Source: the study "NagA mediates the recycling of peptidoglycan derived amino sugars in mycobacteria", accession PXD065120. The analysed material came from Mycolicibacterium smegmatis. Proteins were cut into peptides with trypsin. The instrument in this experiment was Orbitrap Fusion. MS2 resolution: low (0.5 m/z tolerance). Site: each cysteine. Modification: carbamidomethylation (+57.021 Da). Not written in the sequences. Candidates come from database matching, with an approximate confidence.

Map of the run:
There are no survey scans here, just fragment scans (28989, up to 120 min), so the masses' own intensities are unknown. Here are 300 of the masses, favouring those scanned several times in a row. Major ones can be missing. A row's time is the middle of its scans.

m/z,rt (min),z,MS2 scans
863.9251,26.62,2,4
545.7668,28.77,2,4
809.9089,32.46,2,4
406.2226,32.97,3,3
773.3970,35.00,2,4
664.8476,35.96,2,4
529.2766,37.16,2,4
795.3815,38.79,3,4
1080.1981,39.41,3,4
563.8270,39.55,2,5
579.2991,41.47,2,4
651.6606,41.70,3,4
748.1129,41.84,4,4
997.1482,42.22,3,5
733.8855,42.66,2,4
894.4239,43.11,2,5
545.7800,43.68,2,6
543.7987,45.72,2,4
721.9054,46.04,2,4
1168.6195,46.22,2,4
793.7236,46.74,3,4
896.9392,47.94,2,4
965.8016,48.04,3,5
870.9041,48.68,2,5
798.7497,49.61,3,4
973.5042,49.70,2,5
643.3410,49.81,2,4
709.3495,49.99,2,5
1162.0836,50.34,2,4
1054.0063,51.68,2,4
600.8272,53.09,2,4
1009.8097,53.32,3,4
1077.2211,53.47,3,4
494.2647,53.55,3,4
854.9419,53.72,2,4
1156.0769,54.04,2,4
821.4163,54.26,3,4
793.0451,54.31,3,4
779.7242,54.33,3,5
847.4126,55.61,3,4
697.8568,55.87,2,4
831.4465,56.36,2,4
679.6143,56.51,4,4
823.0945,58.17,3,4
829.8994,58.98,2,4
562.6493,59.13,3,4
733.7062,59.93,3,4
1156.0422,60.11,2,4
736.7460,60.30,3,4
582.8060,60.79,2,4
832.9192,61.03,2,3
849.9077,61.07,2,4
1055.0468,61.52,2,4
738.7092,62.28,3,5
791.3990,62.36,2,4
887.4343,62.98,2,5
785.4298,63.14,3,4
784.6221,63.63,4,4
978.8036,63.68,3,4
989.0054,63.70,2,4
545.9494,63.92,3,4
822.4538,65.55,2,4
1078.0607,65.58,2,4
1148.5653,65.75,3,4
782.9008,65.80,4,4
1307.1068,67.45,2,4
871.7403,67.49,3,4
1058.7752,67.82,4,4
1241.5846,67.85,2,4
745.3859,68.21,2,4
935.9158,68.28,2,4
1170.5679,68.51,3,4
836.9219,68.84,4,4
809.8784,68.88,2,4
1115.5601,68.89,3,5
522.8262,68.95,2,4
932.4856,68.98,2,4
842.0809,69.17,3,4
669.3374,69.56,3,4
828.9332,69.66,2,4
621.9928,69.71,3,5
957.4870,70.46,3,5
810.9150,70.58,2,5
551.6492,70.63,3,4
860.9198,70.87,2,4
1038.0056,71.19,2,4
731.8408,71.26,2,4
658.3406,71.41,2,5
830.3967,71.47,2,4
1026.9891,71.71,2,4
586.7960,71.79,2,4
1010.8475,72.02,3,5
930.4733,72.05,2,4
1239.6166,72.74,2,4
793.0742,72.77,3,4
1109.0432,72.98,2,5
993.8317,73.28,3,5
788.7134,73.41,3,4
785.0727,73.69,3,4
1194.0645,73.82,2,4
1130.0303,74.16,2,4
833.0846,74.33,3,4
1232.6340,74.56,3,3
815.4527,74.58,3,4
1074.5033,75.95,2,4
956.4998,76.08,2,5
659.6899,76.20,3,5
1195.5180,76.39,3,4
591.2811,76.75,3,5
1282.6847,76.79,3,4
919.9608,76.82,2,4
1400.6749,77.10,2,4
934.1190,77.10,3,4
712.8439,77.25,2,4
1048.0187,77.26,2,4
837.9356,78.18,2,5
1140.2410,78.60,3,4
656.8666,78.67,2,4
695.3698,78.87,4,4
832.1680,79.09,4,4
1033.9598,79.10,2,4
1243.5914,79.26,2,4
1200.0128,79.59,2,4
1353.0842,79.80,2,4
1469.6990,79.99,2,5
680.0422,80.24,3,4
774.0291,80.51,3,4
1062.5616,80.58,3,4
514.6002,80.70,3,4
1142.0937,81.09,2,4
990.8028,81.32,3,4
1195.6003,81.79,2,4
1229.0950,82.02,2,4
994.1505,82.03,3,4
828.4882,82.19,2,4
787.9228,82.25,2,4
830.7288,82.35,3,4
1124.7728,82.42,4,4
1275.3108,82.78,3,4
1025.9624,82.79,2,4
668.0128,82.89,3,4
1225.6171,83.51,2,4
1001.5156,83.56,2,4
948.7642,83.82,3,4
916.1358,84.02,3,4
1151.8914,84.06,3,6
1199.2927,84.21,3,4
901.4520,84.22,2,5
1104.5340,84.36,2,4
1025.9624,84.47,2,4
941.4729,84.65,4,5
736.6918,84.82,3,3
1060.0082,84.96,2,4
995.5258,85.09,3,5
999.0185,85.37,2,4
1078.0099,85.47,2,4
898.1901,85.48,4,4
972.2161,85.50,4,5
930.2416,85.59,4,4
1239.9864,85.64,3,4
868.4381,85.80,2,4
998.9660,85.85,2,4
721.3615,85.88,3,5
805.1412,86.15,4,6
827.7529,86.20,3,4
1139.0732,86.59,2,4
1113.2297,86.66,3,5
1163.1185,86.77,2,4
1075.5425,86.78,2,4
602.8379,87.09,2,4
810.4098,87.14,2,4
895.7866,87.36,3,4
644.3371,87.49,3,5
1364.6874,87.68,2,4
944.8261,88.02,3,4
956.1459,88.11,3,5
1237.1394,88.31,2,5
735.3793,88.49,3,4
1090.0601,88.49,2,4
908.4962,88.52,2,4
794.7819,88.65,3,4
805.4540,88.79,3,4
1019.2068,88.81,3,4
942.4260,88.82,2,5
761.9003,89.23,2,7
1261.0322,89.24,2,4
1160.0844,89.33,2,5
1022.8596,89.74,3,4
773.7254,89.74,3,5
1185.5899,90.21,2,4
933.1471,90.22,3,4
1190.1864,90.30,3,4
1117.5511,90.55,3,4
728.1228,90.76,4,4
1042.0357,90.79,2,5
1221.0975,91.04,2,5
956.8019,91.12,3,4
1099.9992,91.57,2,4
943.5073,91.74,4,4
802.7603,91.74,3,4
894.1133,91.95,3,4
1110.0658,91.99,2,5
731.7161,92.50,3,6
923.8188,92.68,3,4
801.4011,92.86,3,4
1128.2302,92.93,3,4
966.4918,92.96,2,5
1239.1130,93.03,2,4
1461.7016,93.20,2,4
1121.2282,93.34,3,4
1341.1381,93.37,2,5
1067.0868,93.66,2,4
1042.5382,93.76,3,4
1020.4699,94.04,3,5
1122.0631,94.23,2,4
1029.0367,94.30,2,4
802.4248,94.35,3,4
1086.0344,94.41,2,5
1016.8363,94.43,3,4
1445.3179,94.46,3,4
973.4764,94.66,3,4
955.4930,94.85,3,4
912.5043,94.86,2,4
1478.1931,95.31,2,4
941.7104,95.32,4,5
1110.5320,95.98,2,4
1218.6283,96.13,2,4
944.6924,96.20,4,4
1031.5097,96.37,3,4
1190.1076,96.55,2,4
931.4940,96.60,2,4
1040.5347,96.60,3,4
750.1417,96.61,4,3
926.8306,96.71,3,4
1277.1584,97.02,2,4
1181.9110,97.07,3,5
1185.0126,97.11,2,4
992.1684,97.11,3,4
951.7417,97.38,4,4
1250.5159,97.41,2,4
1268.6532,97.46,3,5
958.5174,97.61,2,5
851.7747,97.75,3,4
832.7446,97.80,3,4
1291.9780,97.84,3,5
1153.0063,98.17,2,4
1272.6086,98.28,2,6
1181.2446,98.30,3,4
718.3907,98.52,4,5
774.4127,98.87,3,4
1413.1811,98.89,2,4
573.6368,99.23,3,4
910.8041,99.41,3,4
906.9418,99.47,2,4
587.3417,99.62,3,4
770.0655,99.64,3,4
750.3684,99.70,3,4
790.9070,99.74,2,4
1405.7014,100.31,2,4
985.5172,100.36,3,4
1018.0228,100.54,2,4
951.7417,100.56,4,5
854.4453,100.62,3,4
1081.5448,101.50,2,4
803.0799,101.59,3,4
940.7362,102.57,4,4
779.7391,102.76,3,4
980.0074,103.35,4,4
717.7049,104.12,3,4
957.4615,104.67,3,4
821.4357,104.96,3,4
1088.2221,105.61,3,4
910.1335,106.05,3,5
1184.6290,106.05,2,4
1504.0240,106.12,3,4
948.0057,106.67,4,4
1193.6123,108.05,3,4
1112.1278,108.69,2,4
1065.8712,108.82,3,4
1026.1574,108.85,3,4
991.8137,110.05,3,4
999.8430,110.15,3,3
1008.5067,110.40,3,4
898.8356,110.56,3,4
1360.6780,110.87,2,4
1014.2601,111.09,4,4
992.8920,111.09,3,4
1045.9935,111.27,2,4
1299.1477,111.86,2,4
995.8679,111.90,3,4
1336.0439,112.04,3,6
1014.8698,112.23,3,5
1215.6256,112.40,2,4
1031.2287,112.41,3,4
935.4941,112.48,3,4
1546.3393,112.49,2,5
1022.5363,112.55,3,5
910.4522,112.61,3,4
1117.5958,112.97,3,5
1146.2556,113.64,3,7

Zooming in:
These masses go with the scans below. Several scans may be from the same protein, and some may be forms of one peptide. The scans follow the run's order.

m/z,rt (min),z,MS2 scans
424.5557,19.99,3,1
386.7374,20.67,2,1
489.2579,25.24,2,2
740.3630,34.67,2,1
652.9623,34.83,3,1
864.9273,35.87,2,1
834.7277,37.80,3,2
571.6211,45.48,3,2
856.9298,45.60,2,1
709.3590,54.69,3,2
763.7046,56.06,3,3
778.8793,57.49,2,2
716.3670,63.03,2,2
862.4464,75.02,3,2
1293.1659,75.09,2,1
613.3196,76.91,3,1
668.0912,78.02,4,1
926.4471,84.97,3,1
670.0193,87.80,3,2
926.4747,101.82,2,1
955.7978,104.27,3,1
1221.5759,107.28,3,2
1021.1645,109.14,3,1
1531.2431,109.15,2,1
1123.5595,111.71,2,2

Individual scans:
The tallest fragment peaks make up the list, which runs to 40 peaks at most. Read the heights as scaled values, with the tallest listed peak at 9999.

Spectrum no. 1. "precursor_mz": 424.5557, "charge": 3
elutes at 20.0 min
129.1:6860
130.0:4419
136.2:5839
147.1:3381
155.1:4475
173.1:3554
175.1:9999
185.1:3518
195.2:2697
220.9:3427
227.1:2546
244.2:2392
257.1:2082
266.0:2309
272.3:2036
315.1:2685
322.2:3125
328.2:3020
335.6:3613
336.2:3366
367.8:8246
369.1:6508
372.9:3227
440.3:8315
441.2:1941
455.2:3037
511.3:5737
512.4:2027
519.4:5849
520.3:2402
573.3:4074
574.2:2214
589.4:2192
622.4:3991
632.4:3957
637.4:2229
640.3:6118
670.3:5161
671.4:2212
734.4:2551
Assignment: KM(ox)TAALEAAGHR
Match probability: 99%
Alternative assignments: none close
Protein: Prolyl oligopeptidase family protein (MSMEG_0899, A0QQW4)
Identified fragments: y1 (175.1), y3 (369.1), y4 (440.3), y4 M+1 (441.2), y5 (511.3), y5 M+1 (512.4), b5 (519.4), b5 M+1 (520.3), b6 (632.4), y6 (640.3)

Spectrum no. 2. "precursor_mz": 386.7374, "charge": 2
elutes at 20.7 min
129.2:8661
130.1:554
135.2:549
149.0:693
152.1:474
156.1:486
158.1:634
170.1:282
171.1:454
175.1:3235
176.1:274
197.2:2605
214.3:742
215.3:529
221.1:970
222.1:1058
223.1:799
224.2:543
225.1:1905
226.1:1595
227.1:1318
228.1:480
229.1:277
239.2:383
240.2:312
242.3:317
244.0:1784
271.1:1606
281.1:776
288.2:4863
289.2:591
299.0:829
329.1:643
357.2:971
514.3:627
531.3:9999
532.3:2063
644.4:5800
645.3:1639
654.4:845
Assignment: KIGGEIR
Match probability: 99%
Alternative assignments: none close
Protein: Pyridoxal 5'-phosphate synthase subunit PdxS (pdxS, A0QWG8)
Identified fragments: y1-NH3 (158.1), y1 (175.1), a2 (214.3), b2-NH3 (225.1), b2 (242.3), a3 or y2-NH3 (271.1), y2 (288.2), y5-NH3 (514.3), y5 (531.3), y5 M+1 (532.3), y6 (644.4), y6 M+1 (645.3)

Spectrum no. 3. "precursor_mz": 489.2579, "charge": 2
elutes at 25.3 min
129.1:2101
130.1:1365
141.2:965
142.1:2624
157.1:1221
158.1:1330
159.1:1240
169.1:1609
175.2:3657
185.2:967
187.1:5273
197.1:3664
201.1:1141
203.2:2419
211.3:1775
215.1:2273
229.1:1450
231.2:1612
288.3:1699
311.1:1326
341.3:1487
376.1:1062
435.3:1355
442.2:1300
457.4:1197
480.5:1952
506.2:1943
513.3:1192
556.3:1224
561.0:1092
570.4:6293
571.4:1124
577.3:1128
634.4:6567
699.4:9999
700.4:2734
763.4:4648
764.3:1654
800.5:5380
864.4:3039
Assignment: ITEGAAM(ox)IR
Match probability: 99%
Alternative assignments: none close
Protein: Pyridoxal 5'-phosphate synthase subunit PdxS (pdxS, A0QWG8)
Identified fragments: y1-H2O (157.1), y1-NH3 (158.1), y1 (175.2), a2 (187.1), b2-H2O (197.1), b2 (215.1), y2 (288.3), y3 (435.3), p-H2O^2 (480.5), y4 (506.2), y5 (577.3), y6 (634.4), y7 (763.4), y7 M+1 (764.3), y8 (864.4)

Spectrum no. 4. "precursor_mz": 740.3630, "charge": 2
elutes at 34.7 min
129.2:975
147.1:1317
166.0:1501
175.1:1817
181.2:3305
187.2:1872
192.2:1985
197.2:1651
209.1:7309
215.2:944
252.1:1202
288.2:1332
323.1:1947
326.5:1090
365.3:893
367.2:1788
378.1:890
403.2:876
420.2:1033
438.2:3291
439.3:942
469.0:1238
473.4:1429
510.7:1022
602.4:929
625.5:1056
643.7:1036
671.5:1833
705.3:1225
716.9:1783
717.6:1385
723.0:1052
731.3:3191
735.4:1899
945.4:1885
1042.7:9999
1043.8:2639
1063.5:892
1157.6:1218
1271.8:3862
Assignment: AHNDPTLEALGGER
Match probability: 99%
Alternative assignments: none close
Protein: Prolyl oligopeptidase family protein (MSMEG_0899, A0QQW4)
Identified fragments: y1 (175.1), a2 (181.2), b2 (209.1), b3 (323.1), b4-H2O (420.2), b4 (438.2), b4 M+1 (439.3), y9^2 (473.4), y6 (602.4), y13^2 (705.3), y9 (945.4), y10 (1042.7), y10 M+1 (1043.8), y11 (1157.6), y12 (1271.8)

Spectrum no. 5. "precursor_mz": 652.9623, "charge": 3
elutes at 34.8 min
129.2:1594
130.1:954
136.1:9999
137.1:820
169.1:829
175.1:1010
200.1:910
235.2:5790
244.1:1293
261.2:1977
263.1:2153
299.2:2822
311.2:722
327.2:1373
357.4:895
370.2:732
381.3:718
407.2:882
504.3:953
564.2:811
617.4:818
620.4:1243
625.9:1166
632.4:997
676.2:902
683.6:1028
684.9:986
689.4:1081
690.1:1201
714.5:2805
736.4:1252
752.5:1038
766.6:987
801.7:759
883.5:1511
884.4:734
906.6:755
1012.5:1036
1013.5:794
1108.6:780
Assignment: VYYYENIEGGHGGAADNK
Match probability: 90%
Alternative assignments: none close
Protein: Prolyl oligopeptidase family protein (MSMEG_0899, A0QQW4)
Identified fragments: y1-H2O (129.2), Y immonium (136.1), a2 (235.2), y2-NH3 (244.1), y2 (261.2), b2 (263.1), y13^2 (620.4), y7 (632.4), y14^2 (684.9), y15^2 (766.6), y10 (883.5), y10 M+1 (884.4), y11 (1012.5), y11 M+1 (1013.5), y12-NH3 (1108.6)

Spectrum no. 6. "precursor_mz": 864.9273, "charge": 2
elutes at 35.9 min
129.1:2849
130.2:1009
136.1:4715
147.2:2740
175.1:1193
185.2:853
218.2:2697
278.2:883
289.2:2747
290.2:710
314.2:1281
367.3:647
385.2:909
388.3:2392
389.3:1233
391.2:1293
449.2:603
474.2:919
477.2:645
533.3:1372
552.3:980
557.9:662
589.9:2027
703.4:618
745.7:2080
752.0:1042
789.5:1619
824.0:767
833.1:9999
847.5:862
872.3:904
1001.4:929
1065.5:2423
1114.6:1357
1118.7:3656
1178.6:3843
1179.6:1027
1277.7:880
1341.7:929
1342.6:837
Assignment: RLTSM(ox)SEDELYVAAK
Match probability: 90%
Alternative assignments: none close
Protein: Pyridoxal 5'-phosphate synthase subunit PdxS (pdxS, A0QWG8)
Identified fragments: a1 or y1-H2O (129.1), Y immonium (136.1), y1 (147.2), y2 (218.2), y3 (289.2), y4 (388.3), y5-H2O or b9^2 (533.3), b10^2 (589.9), b9 (1065.5), b10 (1178.6), b10 M+1 (1179.6), b11 (1341.7), b11 M+1 (1342.6)

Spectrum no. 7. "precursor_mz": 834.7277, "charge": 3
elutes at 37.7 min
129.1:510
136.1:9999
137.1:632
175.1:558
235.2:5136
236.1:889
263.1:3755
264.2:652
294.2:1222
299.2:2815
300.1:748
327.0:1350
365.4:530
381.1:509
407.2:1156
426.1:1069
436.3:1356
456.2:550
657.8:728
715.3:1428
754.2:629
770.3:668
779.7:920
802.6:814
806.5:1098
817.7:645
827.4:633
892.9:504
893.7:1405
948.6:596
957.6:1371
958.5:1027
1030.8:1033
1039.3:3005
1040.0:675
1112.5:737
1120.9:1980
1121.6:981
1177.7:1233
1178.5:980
Relative to scan 5, the neutral mass is about 545.30 Da heavier. The peaks in common include that scan's b2. Shifted by that mass, divided by the ion's charge: that scan's y2 to 806.5 (y7 here), y7 to 1177.7 (y12 here), y13^2 to 892.9 (y18^2 here), y14^2 to 957.6 (y19^2 here), y15^2 to 1039.3 (y20^2 here).
Assignment: VYYYENIEGGHGGAADNKQAAFK
Match probability: 99%
Alternative assignments: none close
Protein: Prolyl oligopeptidase family protein (MSMEG_0899, A0QQW4)
Identified fragments: y1-H2O (129.1), Y immonium (136.1), a2 (235.2), b2 (263.1), y2 (294.2), y3 (365.4), b3 (426.1), y4 (436.3), y13^2 (657.8), y15^2 (715.3), y16^2 (779.7), y7 (806.5), y18^2 (892.9), y19-H2O^2 (948.6), y19^2 (957.6), y20^2 (1039.3), y21^2 (1120.9), y12 (1177.7)

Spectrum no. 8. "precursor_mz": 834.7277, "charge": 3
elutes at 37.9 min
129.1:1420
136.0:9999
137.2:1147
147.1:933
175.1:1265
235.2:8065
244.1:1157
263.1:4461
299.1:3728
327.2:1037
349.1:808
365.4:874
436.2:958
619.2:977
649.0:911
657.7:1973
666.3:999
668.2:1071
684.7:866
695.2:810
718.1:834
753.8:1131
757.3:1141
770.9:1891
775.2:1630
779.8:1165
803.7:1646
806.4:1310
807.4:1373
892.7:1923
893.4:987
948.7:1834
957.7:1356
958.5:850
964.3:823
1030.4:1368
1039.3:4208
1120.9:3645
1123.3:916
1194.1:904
Same precursor as scan 7 and at about the same time. The peaks in common include scan 7's y4, y7, y13^2, y16^2, y18^2, y19^2, y20^2 and y21^2.
Assignment: VYYYENIEGGHGGAADNKQAAFK
Match probability: 99%
Alternative assignments: none close
Protein: Prolyl oligopeptidase family protein (MSMEG_0899, A0QQW4)
Identified fragments: y1-H2O (129.1), Y immonium (136.0), y1 (147.1), a2 (235.2), b2 (263.1), y3 (365.4), y4 (436.2), y13-H2O^2 (649.0), y13^2 (657.7), b5 (718.1), y16^2 (779.8), y7 (806.4), y18^2 (892.7), y19-H2O^2 (948.7), y19^2 (957.7), y20^2 (1039.3), y21^2 (1120.9)

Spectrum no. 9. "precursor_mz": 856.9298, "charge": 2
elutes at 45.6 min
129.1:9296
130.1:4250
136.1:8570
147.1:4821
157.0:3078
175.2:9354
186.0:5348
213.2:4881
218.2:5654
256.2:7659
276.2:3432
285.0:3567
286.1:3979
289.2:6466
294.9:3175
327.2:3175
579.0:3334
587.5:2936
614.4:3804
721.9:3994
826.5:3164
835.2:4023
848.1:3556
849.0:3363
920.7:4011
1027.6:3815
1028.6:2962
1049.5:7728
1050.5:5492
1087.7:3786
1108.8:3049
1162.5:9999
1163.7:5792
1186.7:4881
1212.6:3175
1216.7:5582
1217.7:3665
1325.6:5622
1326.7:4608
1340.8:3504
Relative to scan 6, the neutral mass is about 15.99 Da lighter. Recurring here: that scan's y1, y2 and y3. Moved by the same mass: that scan's b9 to 1049.5, b10 to 1162.5, b11 to 1325.6.
Assignment: RLTSMSEDELYVAAK
Match probability: 99%
Alternative assignments: none close
Protein: Pyridoxal 5'-phosphate synthase subunit PdxS (pdxS, A0QWG8)
Identified fragments: a1 (129.1), Y immonium (136.1), y1 (147.1), y2 (218.2), y3 (289.2), p-H2O^2 (848.1), b9 (1049.5), b9 M+1 (1050.5), b10 (1162.5), b10 M+1 (1163.7), b11 (1325.6), b11 M+1 (1326.7)

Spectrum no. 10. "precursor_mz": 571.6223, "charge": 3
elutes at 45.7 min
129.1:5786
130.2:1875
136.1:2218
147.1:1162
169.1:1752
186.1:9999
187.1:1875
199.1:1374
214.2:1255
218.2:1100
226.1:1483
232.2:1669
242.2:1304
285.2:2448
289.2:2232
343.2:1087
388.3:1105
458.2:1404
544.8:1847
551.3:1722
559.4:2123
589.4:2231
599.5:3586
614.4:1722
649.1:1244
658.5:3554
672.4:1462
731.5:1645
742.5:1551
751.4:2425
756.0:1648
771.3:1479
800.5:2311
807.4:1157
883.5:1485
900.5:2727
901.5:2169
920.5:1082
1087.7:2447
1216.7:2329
Same neutral mass as scan 9, at another charge and at about the same time. Recurring here: scan 9's y1, y2 and y3.
Assignment: RLTSMSEDELYVAAK
Match probability: 99%
Alternative assignments: none close
Protein: Pyridoxal 5'-phosphate synthase subunit PdxS (pdxS, A0QWG8)
Identified fragments: a1 or y1-H2O (129.1), Y immonium (136.1), y1 (147.1), b3^2 (186.1), y2 (218.2), a2 (242.2), y3 (289.2), a3 (343.2), y4 (388.3), b4 (458.2), y5 (551.3), b5 (589.4), b6-H2O (658.5), b8 (920.5)

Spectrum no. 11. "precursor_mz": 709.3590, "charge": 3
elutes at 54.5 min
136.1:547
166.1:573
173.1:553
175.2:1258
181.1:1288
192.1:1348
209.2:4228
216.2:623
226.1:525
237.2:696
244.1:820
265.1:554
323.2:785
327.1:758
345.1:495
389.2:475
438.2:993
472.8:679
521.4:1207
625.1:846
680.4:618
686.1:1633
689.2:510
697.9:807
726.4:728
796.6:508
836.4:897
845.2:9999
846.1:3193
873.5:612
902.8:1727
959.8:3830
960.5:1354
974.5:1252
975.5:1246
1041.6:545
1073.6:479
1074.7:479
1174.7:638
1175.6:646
Relative to scan 4, this peptide measures about 646.34 Da heavier. Shared peaks include that scan's b2, b3, b4 and y1.
Assignment: AHNDPTLEALGGERFETIR
Match probability: 90%
Alternative assignments: none close
Protein: Prolyl oligopeptidase family protein (MSMEG_0899, A0QQW4)
Identified fragments: y1 (175.2), a2 (181.1), b2-NH3 (192.1), b2 (209.2), b3 (323.2), y3 (389.2), b4 (438.2), y11^2 (625.1), y18^3 (686.1), y15-H2O^2 or y15-NH3^2 (836.4), y15^2 (845.2), y16^2 (902.8), y17^2 (959.8)

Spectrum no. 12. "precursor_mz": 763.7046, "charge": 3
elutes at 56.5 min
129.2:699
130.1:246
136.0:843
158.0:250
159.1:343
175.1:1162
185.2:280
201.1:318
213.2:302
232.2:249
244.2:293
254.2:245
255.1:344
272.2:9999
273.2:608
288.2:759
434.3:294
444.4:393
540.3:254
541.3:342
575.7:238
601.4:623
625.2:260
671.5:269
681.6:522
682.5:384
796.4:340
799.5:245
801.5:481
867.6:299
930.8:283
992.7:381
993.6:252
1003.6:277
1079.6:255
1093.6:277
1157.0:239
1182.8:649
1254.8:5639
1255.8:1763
Assignment: RGEPLENAETVYEAEPTDIR
Match probability: 90%
Alternative assignments: none close
Protein: Prolyl oligopeptidase family protein (MSMEG_0899, A0QQW4)
Identified fragments: a1 (129.2), Y immonium (136.0), y1 (175.1), y2 (288.2), b8^2 (434.3), y5 (601.4), b12-H2O^2 (671.5), b7 (796.4), y7 (801.5), b8 (867.6), b18-H2O^2 (992.7), b10-H2O (1079.6), y9 (1093.6)

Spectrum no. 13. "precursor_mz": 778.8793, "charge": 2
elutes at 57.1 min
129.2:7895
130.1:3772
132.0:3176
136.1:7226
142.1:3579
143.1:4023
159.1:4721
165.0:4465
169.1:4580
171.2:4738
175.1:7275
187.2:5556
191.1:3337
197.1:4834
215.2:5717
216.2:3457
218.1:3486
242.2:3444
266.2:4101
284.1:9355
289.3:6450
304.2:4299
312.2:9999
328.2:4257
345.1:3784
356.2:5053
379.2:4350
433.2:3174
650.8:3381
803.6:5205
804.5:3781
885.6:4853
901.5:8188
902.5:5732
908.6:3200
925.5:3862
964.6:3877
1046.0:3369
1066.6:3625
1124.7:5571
Compared with scan 10, this peptide measures about 156.10 Da lighter. Shared peaks include that scan's y2 and y3. Moved by the same mass: that scan's b5 to 433.2 (b4 here).
Assignment: LTSMSEDELYVAAK
Match probability: 90%
Alternative assignments: none close
Protein: Pyridoxal 5'-phosphate synthase subunit PdxS (pdxS, A0QWG8)
Identified fragments: y1-H2O (129.2), Y immonium (136.1), a2 (187.2), b2 (215.2), y2 (218.1), b3-H2O (284.1), y3 (289.3), b4 (433.2), y8 (908.6), y10 (1124.7)

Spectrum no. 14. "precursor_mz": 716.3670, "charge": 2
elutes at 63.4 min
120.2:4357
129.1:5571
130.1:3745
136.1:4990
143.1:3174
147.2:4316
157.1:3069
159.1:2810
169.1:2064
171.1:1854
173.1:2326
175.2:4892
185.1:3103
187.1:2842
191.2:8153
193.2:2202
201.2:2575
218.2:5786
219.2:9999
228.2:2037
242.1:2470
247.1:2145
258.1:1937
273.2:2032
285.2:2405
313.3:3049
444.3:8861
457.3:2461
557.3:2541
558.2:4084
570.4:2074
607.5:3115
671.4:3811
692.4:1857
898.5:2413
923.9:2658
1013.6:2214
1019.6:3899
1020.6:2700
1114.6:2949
Assignment: AFVTDGFHLPEAK
Match probability: 99%
Alternative assignments: none close
Protein: Prolyl oligopeptidase family protein (MSMEG_0899, A0QQW4)
Identified fragments: F immonium (120.2), y1-H2O (129.1), y1 (147.2), a2 (191.2), y2-NH3 or b2-H2O (201.2), y2 (218.2), b2 (219.2), y4 (444.3), y5 (557.3), y10^2 (558.2), y11^2 (607.5), y8 (898.5), y9 (1013.6), y10 (1114.6)

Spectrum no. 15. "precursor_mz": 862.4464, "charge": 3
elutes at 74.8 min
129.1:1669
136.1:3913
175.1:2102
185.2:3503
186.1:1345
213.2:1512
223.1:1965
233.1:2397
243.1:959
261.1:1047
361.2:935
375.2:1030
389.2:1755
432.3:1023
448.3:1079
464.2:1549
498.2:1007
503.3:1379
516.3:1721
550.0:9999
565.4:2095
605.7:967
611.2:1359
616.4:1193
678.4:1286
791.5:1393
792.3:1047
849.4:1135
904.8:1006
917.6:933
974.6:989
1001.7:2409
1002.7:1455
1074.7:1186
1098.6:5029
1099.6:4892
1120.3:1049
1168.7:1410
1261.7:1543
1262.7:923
Assignment: YSPYQNISADGKYPPILITTSTR
Match probability: 90%
Alternative assignments: none close
Protein: Prolyl oligopeptidase family protein (MSMEG_0899, A0QQW4)
Identified fragments: Y immonium (136.1), y1 (175.1), a2 (223.1), b2-H2O (233.1), y4 (464.2), y10^2 (550.0), y5 (565.4), a5 (611.2), y6 (678.4), y7 (791.5), b7-NH3 (849.4), y9 (1001.7), y9 M+1 (1002.7), y10 (1098.6), y11 (1261.7), y11 M+1 (1262.7)

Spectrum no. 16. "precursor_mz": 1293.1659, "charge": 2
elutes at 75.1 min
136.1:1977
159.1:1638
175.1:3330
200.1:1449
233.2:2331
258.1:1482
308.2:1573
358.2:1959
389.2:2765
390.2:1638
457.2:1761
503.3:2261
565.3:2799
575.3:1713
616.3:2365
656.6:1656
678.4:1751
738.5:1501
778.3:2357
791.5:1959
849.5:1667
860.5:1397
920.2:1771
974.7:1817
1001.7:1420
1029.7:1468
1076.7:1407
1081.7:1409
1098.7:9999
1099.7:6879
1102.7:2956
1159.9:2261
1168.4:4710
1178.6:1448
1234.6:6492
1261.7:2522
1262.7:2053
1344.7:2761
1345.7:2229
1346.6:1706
The same neutral mass as scan 15, in a different charge state and at about the same time. Shared peaks include scan 15's y1, y5, y6, y7, y9, y10 and y11.
Assignment: YSPYQNISADGKYPPILITTSTR
Match probability: 90%
Alternative assignments: none close
Protein: Prolyl oligopeptidase family protein (MSMEG_0899, A0QQW4)
Identified fragments: y1 (175.1), b2-H2O (233.2), y2-H2O (258.1), y5 (565.3), y6 (678.4), y7 (791.5), b7-NH3 (849.5), y16^2 (860.5), y9 (1001.7), y10-NH3 (1081.7), y10 (1098.7), y10 M+1 (1099.7), y21^2 (1168.4), y11 (1261.7), y11 M+1 (1262.7)

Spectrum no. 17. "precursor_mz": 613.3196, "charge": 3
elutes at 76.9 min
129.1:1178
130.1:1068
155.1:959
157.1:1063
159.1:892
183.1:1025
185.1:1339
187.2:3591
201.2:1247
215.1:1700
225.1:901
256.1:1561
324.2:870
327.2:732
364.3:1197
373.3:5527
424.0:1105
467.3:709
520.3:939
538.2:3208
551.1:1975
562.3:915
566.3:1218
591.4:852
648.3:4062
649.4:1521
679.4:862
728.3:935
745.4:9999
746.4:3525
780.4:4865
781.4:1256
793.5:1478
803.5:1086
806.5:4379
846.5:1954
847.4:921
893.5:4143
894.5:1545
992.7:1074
Assignment: DVVSHIEIVTPGTWER
Match probability: 99%
Alternative assignments: none close
Protein: Prolyl oligopeptidase family protein (MSMEG_0899, A0QQW4)
Identified fragments: y1-H2O (157.1), W immonium (159.1), a2 (187.2), b4^2 (201.2), b2 (215.1), y6^2 (373.3), y7^2 (424.0), b5-H2O (520.3), b5 (538.2), y4 (591.4), y5 (648.3), y5 M+1 (649.4), y6-NH3 (728.3), y6 (745.4), y6 M+1 (746.4), b7 (780.4), b7 M+1 (781.4), y14-H2O^2 (803.5), y7 (846.5), y7 M+1 (847.4), b8 (893.5), b8 M+1 (894.5), b9 (992.7)

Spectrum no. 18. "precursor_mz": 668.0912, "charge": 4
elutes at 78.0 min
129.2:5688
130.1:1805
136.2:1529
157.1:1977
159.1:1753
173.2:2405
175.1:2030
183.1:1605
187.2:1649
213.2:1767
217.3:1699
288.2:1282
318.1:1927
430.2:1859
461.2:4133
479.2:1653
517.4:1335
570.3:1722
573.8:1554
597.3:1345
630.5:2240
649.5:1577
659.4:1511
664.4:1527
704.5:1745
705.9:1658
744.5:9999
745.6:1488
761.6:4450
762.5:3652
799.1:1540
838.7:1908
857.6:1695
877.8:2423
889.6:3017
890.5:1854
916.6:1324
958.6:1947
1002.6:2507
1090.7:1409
Assignment: GVTEHAAHIDDLISAHLQGWTLER
Match probability: 90%
Alternative assignments: none close
Protein: Transcription antitermination protein NusB (nusB, A0QWR5)
Identified fragments: a2 (129.2), b2 or y1-H2O (157.1), W immonium (159.1), y1 (175.1), y9^2 (570.3), b11^2 (573.8), b12^2 (630.5), y11^2 (649.5), y5 (704.5), y12^2 (705.9), y6-NH3 (744.5), y6-NH3 M+1 (745.6), y6 (761.6), y22^3 (838.7), y15^2 (877.8), y7 (889.6), y7 M+1 (890.5), b9 (916.6), y8 or y17^2 (1002.6)

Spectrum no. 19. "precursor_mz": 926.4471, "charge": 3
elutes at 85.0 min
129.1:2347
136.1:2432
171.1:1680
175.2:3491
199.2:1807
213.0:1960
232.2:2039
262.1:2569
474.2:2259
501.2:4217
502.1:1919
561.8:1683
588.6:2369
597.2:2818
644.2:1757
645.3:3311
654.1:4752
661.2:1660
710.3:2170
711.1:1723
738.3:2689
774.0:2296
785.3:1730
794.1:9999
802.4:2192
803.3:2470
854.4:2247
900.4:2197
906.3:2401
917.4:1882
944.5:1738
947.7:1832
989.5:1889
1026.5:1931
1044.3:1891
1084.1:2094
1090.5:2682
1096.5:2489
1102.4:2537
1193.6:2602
Assignment: ITEGAAM(ox)IRSKGEAGTGDVSNATTHMR
Match probability: 75%
Alternative assignments: none close
Protein: Pyridoxal 5'-phosphate synthase subunit PdxS (pdxS, A0QWG8), if the peptide is right
Identified fragments: y1 (175.2), y5 (645.3), y15^2 (774.0), b8-H2O (785.3), y16^2 (802.4), b8 (803.3), y8-NH3 (900.4), y8 (917.4)

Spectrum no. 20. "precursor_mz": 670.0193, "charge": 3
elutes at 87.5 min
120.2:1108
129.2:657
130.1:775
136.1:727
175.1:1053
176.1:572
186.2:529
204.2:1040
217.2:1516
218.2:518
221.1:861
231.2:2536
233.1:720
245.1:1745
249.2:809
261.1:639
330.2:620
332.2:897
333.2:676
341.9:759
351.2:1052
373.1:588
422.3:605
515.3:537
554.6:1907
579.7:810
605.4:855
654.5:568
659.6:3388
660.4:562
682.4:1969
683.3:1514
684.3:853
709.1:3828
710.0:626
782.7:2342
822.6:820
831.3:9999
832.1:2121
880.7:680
Assignment: FTVPFVCGATNLGEALRR
Match probability: 99%
Alternative assignments: none close
Protein: Pyridoxal 5'-phosphate synthase subunit PdxS (pdxS, A0QWG8)
Identified fragments: F immonium (120.2), y1 (175.1), a2 (221.1), b2-H2O (231.2), b2 (249.2), b3-H2O (330.2), y6^2 (351.2), y15^3 (554.6), y11^2 (579.7), b12^2 (654.5), y12^2 (659.6), y13^2 (709.1), y14^2 or b15^2 (782.7), y15^2 (831.3), y16^2 (880.7)

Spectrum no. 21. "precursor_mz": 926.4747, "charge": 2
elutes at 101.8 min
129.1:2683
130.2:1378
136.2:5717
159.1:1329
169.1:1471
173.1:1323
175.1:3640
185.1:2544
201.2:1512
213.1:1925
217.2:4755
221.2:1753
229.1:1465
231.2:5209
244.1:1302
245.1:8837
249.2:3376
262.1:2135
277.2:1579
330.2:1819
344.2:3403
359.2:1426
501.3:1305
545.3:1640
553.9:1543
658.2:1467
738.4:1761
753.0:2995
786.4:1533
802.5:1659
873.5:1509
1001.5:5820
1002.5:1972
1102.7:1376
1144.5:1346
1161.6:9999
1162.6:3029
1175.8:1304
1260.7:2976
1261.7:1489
Against scan 20, this peptide measures about 156.10 Da lighter. Recurring here: that scan's b2 and y1. Shifted by that mass, divided by the ion's charge: scan 20's y11^2 to 501.3 (y10^2 here), y15^2 to 753.0 (y14^2 here), y16^2 to 802.5 (y15^2 here).
Assignment: FTVPFVCGATNLGEALR
Match probability: 99%
Alternative assignments: none close
Protein: Pyridoxal 5'-phosphate synthase subunit PdxS (pdxS, A0QWG8)
Identified fragments: y1 (175.1), a2 (221.2), b2-H2O (231.2), b2 (249.2), b3-H2O (330.2), y3 (359.2), y10^2 (501.3), y5 (545.3), y14^2 (753.0), y15^2 (802.5), y8 (873.5), y10 (1001.5), y10 M+1 (1002.5), y11-NH3 (1144.5), y11 (1161.6), y11 M+1 (1162.6), y12 (1260.7), y12 M+1 (1261.7)

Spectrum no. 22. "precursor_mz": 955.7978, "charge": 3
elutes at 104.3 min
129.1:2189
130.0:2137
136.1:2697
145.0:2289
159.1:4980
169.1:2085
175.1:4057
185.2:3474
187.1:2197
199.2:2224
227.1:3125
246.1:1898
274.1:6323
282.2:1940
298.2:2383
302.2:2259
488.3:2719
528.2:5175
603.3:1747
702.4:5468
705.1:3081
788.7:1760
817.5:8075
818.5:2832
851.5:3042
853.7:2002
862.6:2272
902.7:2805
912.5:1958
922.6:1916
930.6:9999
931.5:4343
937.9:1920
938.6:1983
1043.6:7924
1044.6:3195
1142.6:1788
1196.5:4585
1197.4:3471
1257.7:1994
Assignment: TTLESYRTDEPEWDVIIDVDELAR
Match probability: 99%
Alternative assignments: none close
Protein: Prolyl oligopeptidase family protein (MSMEG_0899, A0QQW4)
Identified fragments: Y immonium (136.1), W immonium (159.1), y1 (175.1), b2-H2O (185.2), y2 (246.1), b3-H2O (298.2), y5^2 (302.2), y4 (488.3), y5 (603.3), y6 (702.4), y7 (817.5), y7 M+1 (818.5), b7 (851.5), b14-H2O^2 (853.7), b14^2 (862.6), y8 (930.6), y8 M+1 (931.5), y9 (1043.6), y9 M+1 (1044.6), y10 (1142.6), b10 (1196.5), b10 M+1 (1197.4), y11 (1257.7)

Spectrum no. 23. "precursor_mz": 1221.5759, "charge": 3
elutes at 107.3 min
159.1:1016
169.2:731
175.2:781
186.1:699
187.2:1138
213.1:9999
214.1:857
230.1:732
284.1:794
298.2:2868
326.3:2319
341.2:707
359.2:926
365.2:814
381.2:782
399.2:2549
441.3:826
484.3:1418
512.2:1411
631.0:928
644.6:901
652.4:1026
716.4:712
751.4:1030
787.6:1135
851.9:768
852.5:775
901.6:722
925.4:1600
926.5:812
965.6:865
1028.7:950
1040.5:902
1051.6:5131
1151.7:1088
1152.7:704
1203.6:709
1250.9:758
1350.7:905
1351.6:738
Assignment: DAPDIPPVASTVVVDADHLGDEVFYDSSGFTSPSR
Match probability: 90%
Alternative assignments: none close
Protein: Prolyl oligopeptidase family protein (MSMEG_0899, A0QQW4)
Identified fragments: a2 (159.1), b2-H2O (169.2), y1 (175.2), b2 (187.2), b3 (284.1), y3-H2O (341.2), y3 (359.2), b4-H2O (381.2), b4 (399.2), a5 (484.3), b5 (512.2), y7 (751.4), y9 (925.4), y9 M+1 (926.5), y10 (1040.5), y30^3 (1051.6), y21^2 (1151.7), y11 (1203.6), y23^2 (1250.9), y12 (1350.7), y12 M+1 (1351.6)

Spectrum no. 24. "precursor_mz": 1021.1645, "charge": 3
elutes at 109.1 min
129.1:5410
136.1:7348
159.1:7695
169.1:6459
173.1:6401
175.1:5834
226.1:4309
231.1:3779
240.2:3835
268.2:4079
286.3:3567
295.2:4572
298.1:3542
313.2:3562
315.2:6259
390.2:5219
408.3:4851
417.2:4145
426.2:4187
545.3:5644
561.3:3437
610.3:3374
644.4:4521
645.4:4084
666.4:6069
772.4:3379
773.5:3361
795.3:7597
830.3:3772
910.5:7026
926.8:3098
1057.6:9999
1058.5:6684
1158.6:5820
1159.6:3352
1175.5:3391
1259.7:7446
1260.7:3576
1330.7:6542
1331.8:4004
Assignment: TEWQVGEVTYPAGSLLATTFDEYLSGAR
Match probability: 99%
Alternative assignments: none close
Protein: Prolyl oligopeptidase family protein (MSMEG_0899, A0QQW4)
Identified fragments: Y immonium (136.1), W immonium (159.1), y1 (175.1), b2 (231.1), y4 (390.2), b3 (417.2), b4 (545.3), b5 (644.4), y6 (666.4), y7 (795.3), b7 (830.3), y8 (910.5), y9 (1057.6), y9 M+1 (1058.5), y10 (1158.6), y10 M+1 (1159.6), b10-H2O (1175.5), y11 (1259.7), y11 M+1 (1260.7), y12 (1330.7), y12 M+1 (1331.8)

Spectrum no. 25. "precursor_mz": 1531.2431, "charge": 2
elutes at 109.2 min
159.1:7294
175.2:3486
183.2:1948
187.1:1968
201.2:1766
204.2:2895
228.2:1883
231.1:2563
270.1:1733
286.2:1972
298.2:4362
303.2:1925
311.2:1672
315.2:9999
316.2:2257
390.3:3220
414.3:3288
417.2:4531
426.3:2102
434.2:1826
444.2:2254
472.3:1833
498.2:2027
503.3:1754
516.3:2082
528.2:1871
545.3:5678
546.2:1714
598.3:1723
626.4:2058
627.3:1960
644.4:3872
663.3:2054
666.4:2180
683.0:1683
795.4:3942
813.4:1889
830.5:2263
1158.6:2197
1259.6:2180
The same neutral mass as scan 24, in a different charge state and at about the same time. Recurring here: that scan's b5, b7, y1, y4, y6, y7, y10 and y11.
Assignment: TEWQVGEVTYPAGSLLATTFDEYLSGAR
Match probability: 90%
Alternative assignments: none close
Protein: Prolyl oligopeptidase family protein (MSMEG_0899, A0QQW4)
Identified fragments: W immonium (159.1), y1 (175.2), y2-H2O (228.2), b2 (231.1), y3-NH3 (286.2), y3 (303.2), y4 (390.3), b3 (417.2), y5 (503.3), b4-NH3 (528.2), b4 (545.3), b4 M+1 (546.2), b5-H2O (626.4), b5 (644.4), y6 (666.4), y7 (795.4), b7-NH3 (813.4), b7 (830.5), y10 (1158.6), y11 (1259.6)

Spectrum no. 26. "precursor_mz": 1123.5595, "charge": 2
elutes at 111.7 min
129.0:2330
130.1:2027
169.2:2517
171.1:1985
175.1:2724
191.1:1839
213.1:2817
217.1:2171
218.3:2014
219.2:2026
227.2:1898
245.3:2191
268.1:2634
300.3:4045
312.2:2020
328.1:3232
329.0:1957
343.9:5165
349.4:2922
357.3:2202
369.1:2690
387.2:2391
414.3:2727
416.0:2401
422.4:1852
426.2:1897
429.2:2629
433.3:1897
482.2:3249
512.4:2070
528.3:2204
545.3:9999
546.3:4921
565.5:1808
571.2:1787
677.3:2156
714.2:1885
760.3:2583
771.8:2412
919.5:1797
Assignment: MSDPDMIEGIIDAVTIPVMAK
Match probability: 90%
Alternative assignments: none close
Protein: Pyridoxal 5'-phosphate synthase subunit PdxS (pdxS, A0QWG8)
Identified fragments: a2 (191.1), b2 (219.2), y3 (349.4), b5-H2O (528.3), y5 (545.3), b6 (677.3), b8 (919.5)

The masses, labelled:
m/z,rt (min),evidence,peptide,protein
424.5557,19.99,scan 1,KM(ox)TAALEAAGHR,Prolyl oligopeptidase family protein (A0QQW4)
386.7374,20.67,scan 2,KIGGEIR,pdxS
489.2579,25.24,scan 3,ITEGAAM(ox)IR,pdxS
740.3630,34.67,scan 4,AHNDPTLEALGGER,Prolyl oligopeptidase family protein (A0QQW4)
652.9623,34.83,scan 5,VYYYENIEGGHGGAADNK,Prolyl oligopeptidase family protein (A0QQW4)
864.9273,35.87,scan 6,RLTSM(ox)SEDELYVAAK,pdxS
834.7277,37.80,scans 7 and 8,VYYYENIEGGHGGAADNKQAAFK,Prolyl oligopeptidase family protein (A0QQW4)
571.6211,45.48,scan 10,RLTSMSEDELYVAAK,pdxS
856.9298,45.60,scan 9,RLTSMSEDELYVAAK,pdxS
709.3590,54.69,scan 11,AHNDPTLEALGGERFETIR,Prolyl oligopeptidase family protein (A0QQW4)
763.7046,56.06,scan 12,RGEPLENAETVYEAEPTDIR,Prolyl oligopeptidase family protein (A0QQW4)
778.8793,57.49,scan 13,LTSMSEDELYVAAK,pdxS
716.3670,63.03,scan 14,AFVTDGFHLPEAK,Prolyl oligopeptidase family protein (A0QQW4)
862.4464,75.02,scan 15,YSPYQNISADGKYPPILITTSTR,Prolyl oligopeptidase family protein (A0QQW4)
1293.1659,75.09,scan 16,YSPYQNISADGKYPPILITTSTR,Prolyl oligopeptidase family protein (A0QQW4)
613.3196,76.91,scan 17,DVVSHIEIVTPGTWER,Prolyl oligopeptidase family protein (A0QQW4)
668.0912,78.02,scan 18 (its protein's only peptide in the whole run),GVTEHAAHIDDLISAHLQGWTLER,nusB (rests on one peptide)
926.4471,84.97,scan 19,ITEGAAM(ox)IRSKGEAGTGDVSNATTHMR (uncertain),"pdxS, if the peptide is right"
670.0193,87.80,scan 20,FTVPFVCGATNLGEALRR,pdxS
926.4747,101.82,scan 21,FTVPFVCGATNLGEALR,pdxS
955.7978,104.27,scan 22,TTLESYRTDEPEWDVIIDVDELAR,Prolyl oligopeptidase family protein (A0QQW4)
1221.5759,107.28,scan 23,DAPDIPPVASTVVVDADHLGDEVFYDSSGFTSPSR,Prolyl oligopeptidase family protein (A0QQW4)
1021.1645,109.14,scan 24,TEWQVGEVTYPAGSLLATTFDEYLSGAR,Prolyl oligopeptidase family protein (A0QQW4)
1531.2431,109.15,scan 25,TEWQVGEVTYPAGSLLATTFDEYLSGAR,Prolyl oligopeptidase family protein (A0QQW4)
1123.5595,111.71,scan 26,MSDPDMIEGIIDAVTIPVMAK,pdxS

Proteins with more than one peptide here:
- Scans 1, 4, 5, 7, 8, 11, 12, 14, 15, 16, 17, 22, 23, 24 and 25: 12 peptides of Prolyl oligopeptidase family protein (MSMEG_0899, A0QQW4). These scans cover residues 26-44, 84-107, 151-163, 199-218, 277-304, 335-350, 352-386, 586-608 and 619-653 of its 671 residues.
- Scans 2, 3, 6, 9, 10, 13, 20, 21 and 26: 7 peptides of Pyridoxal 5'-phosphate synthase subunit PdxS (pdxS, A0QWG8). These scans cover residues 70-90, 130-156 and 175-196 of its 303 residues. Scan 19 may belong here too.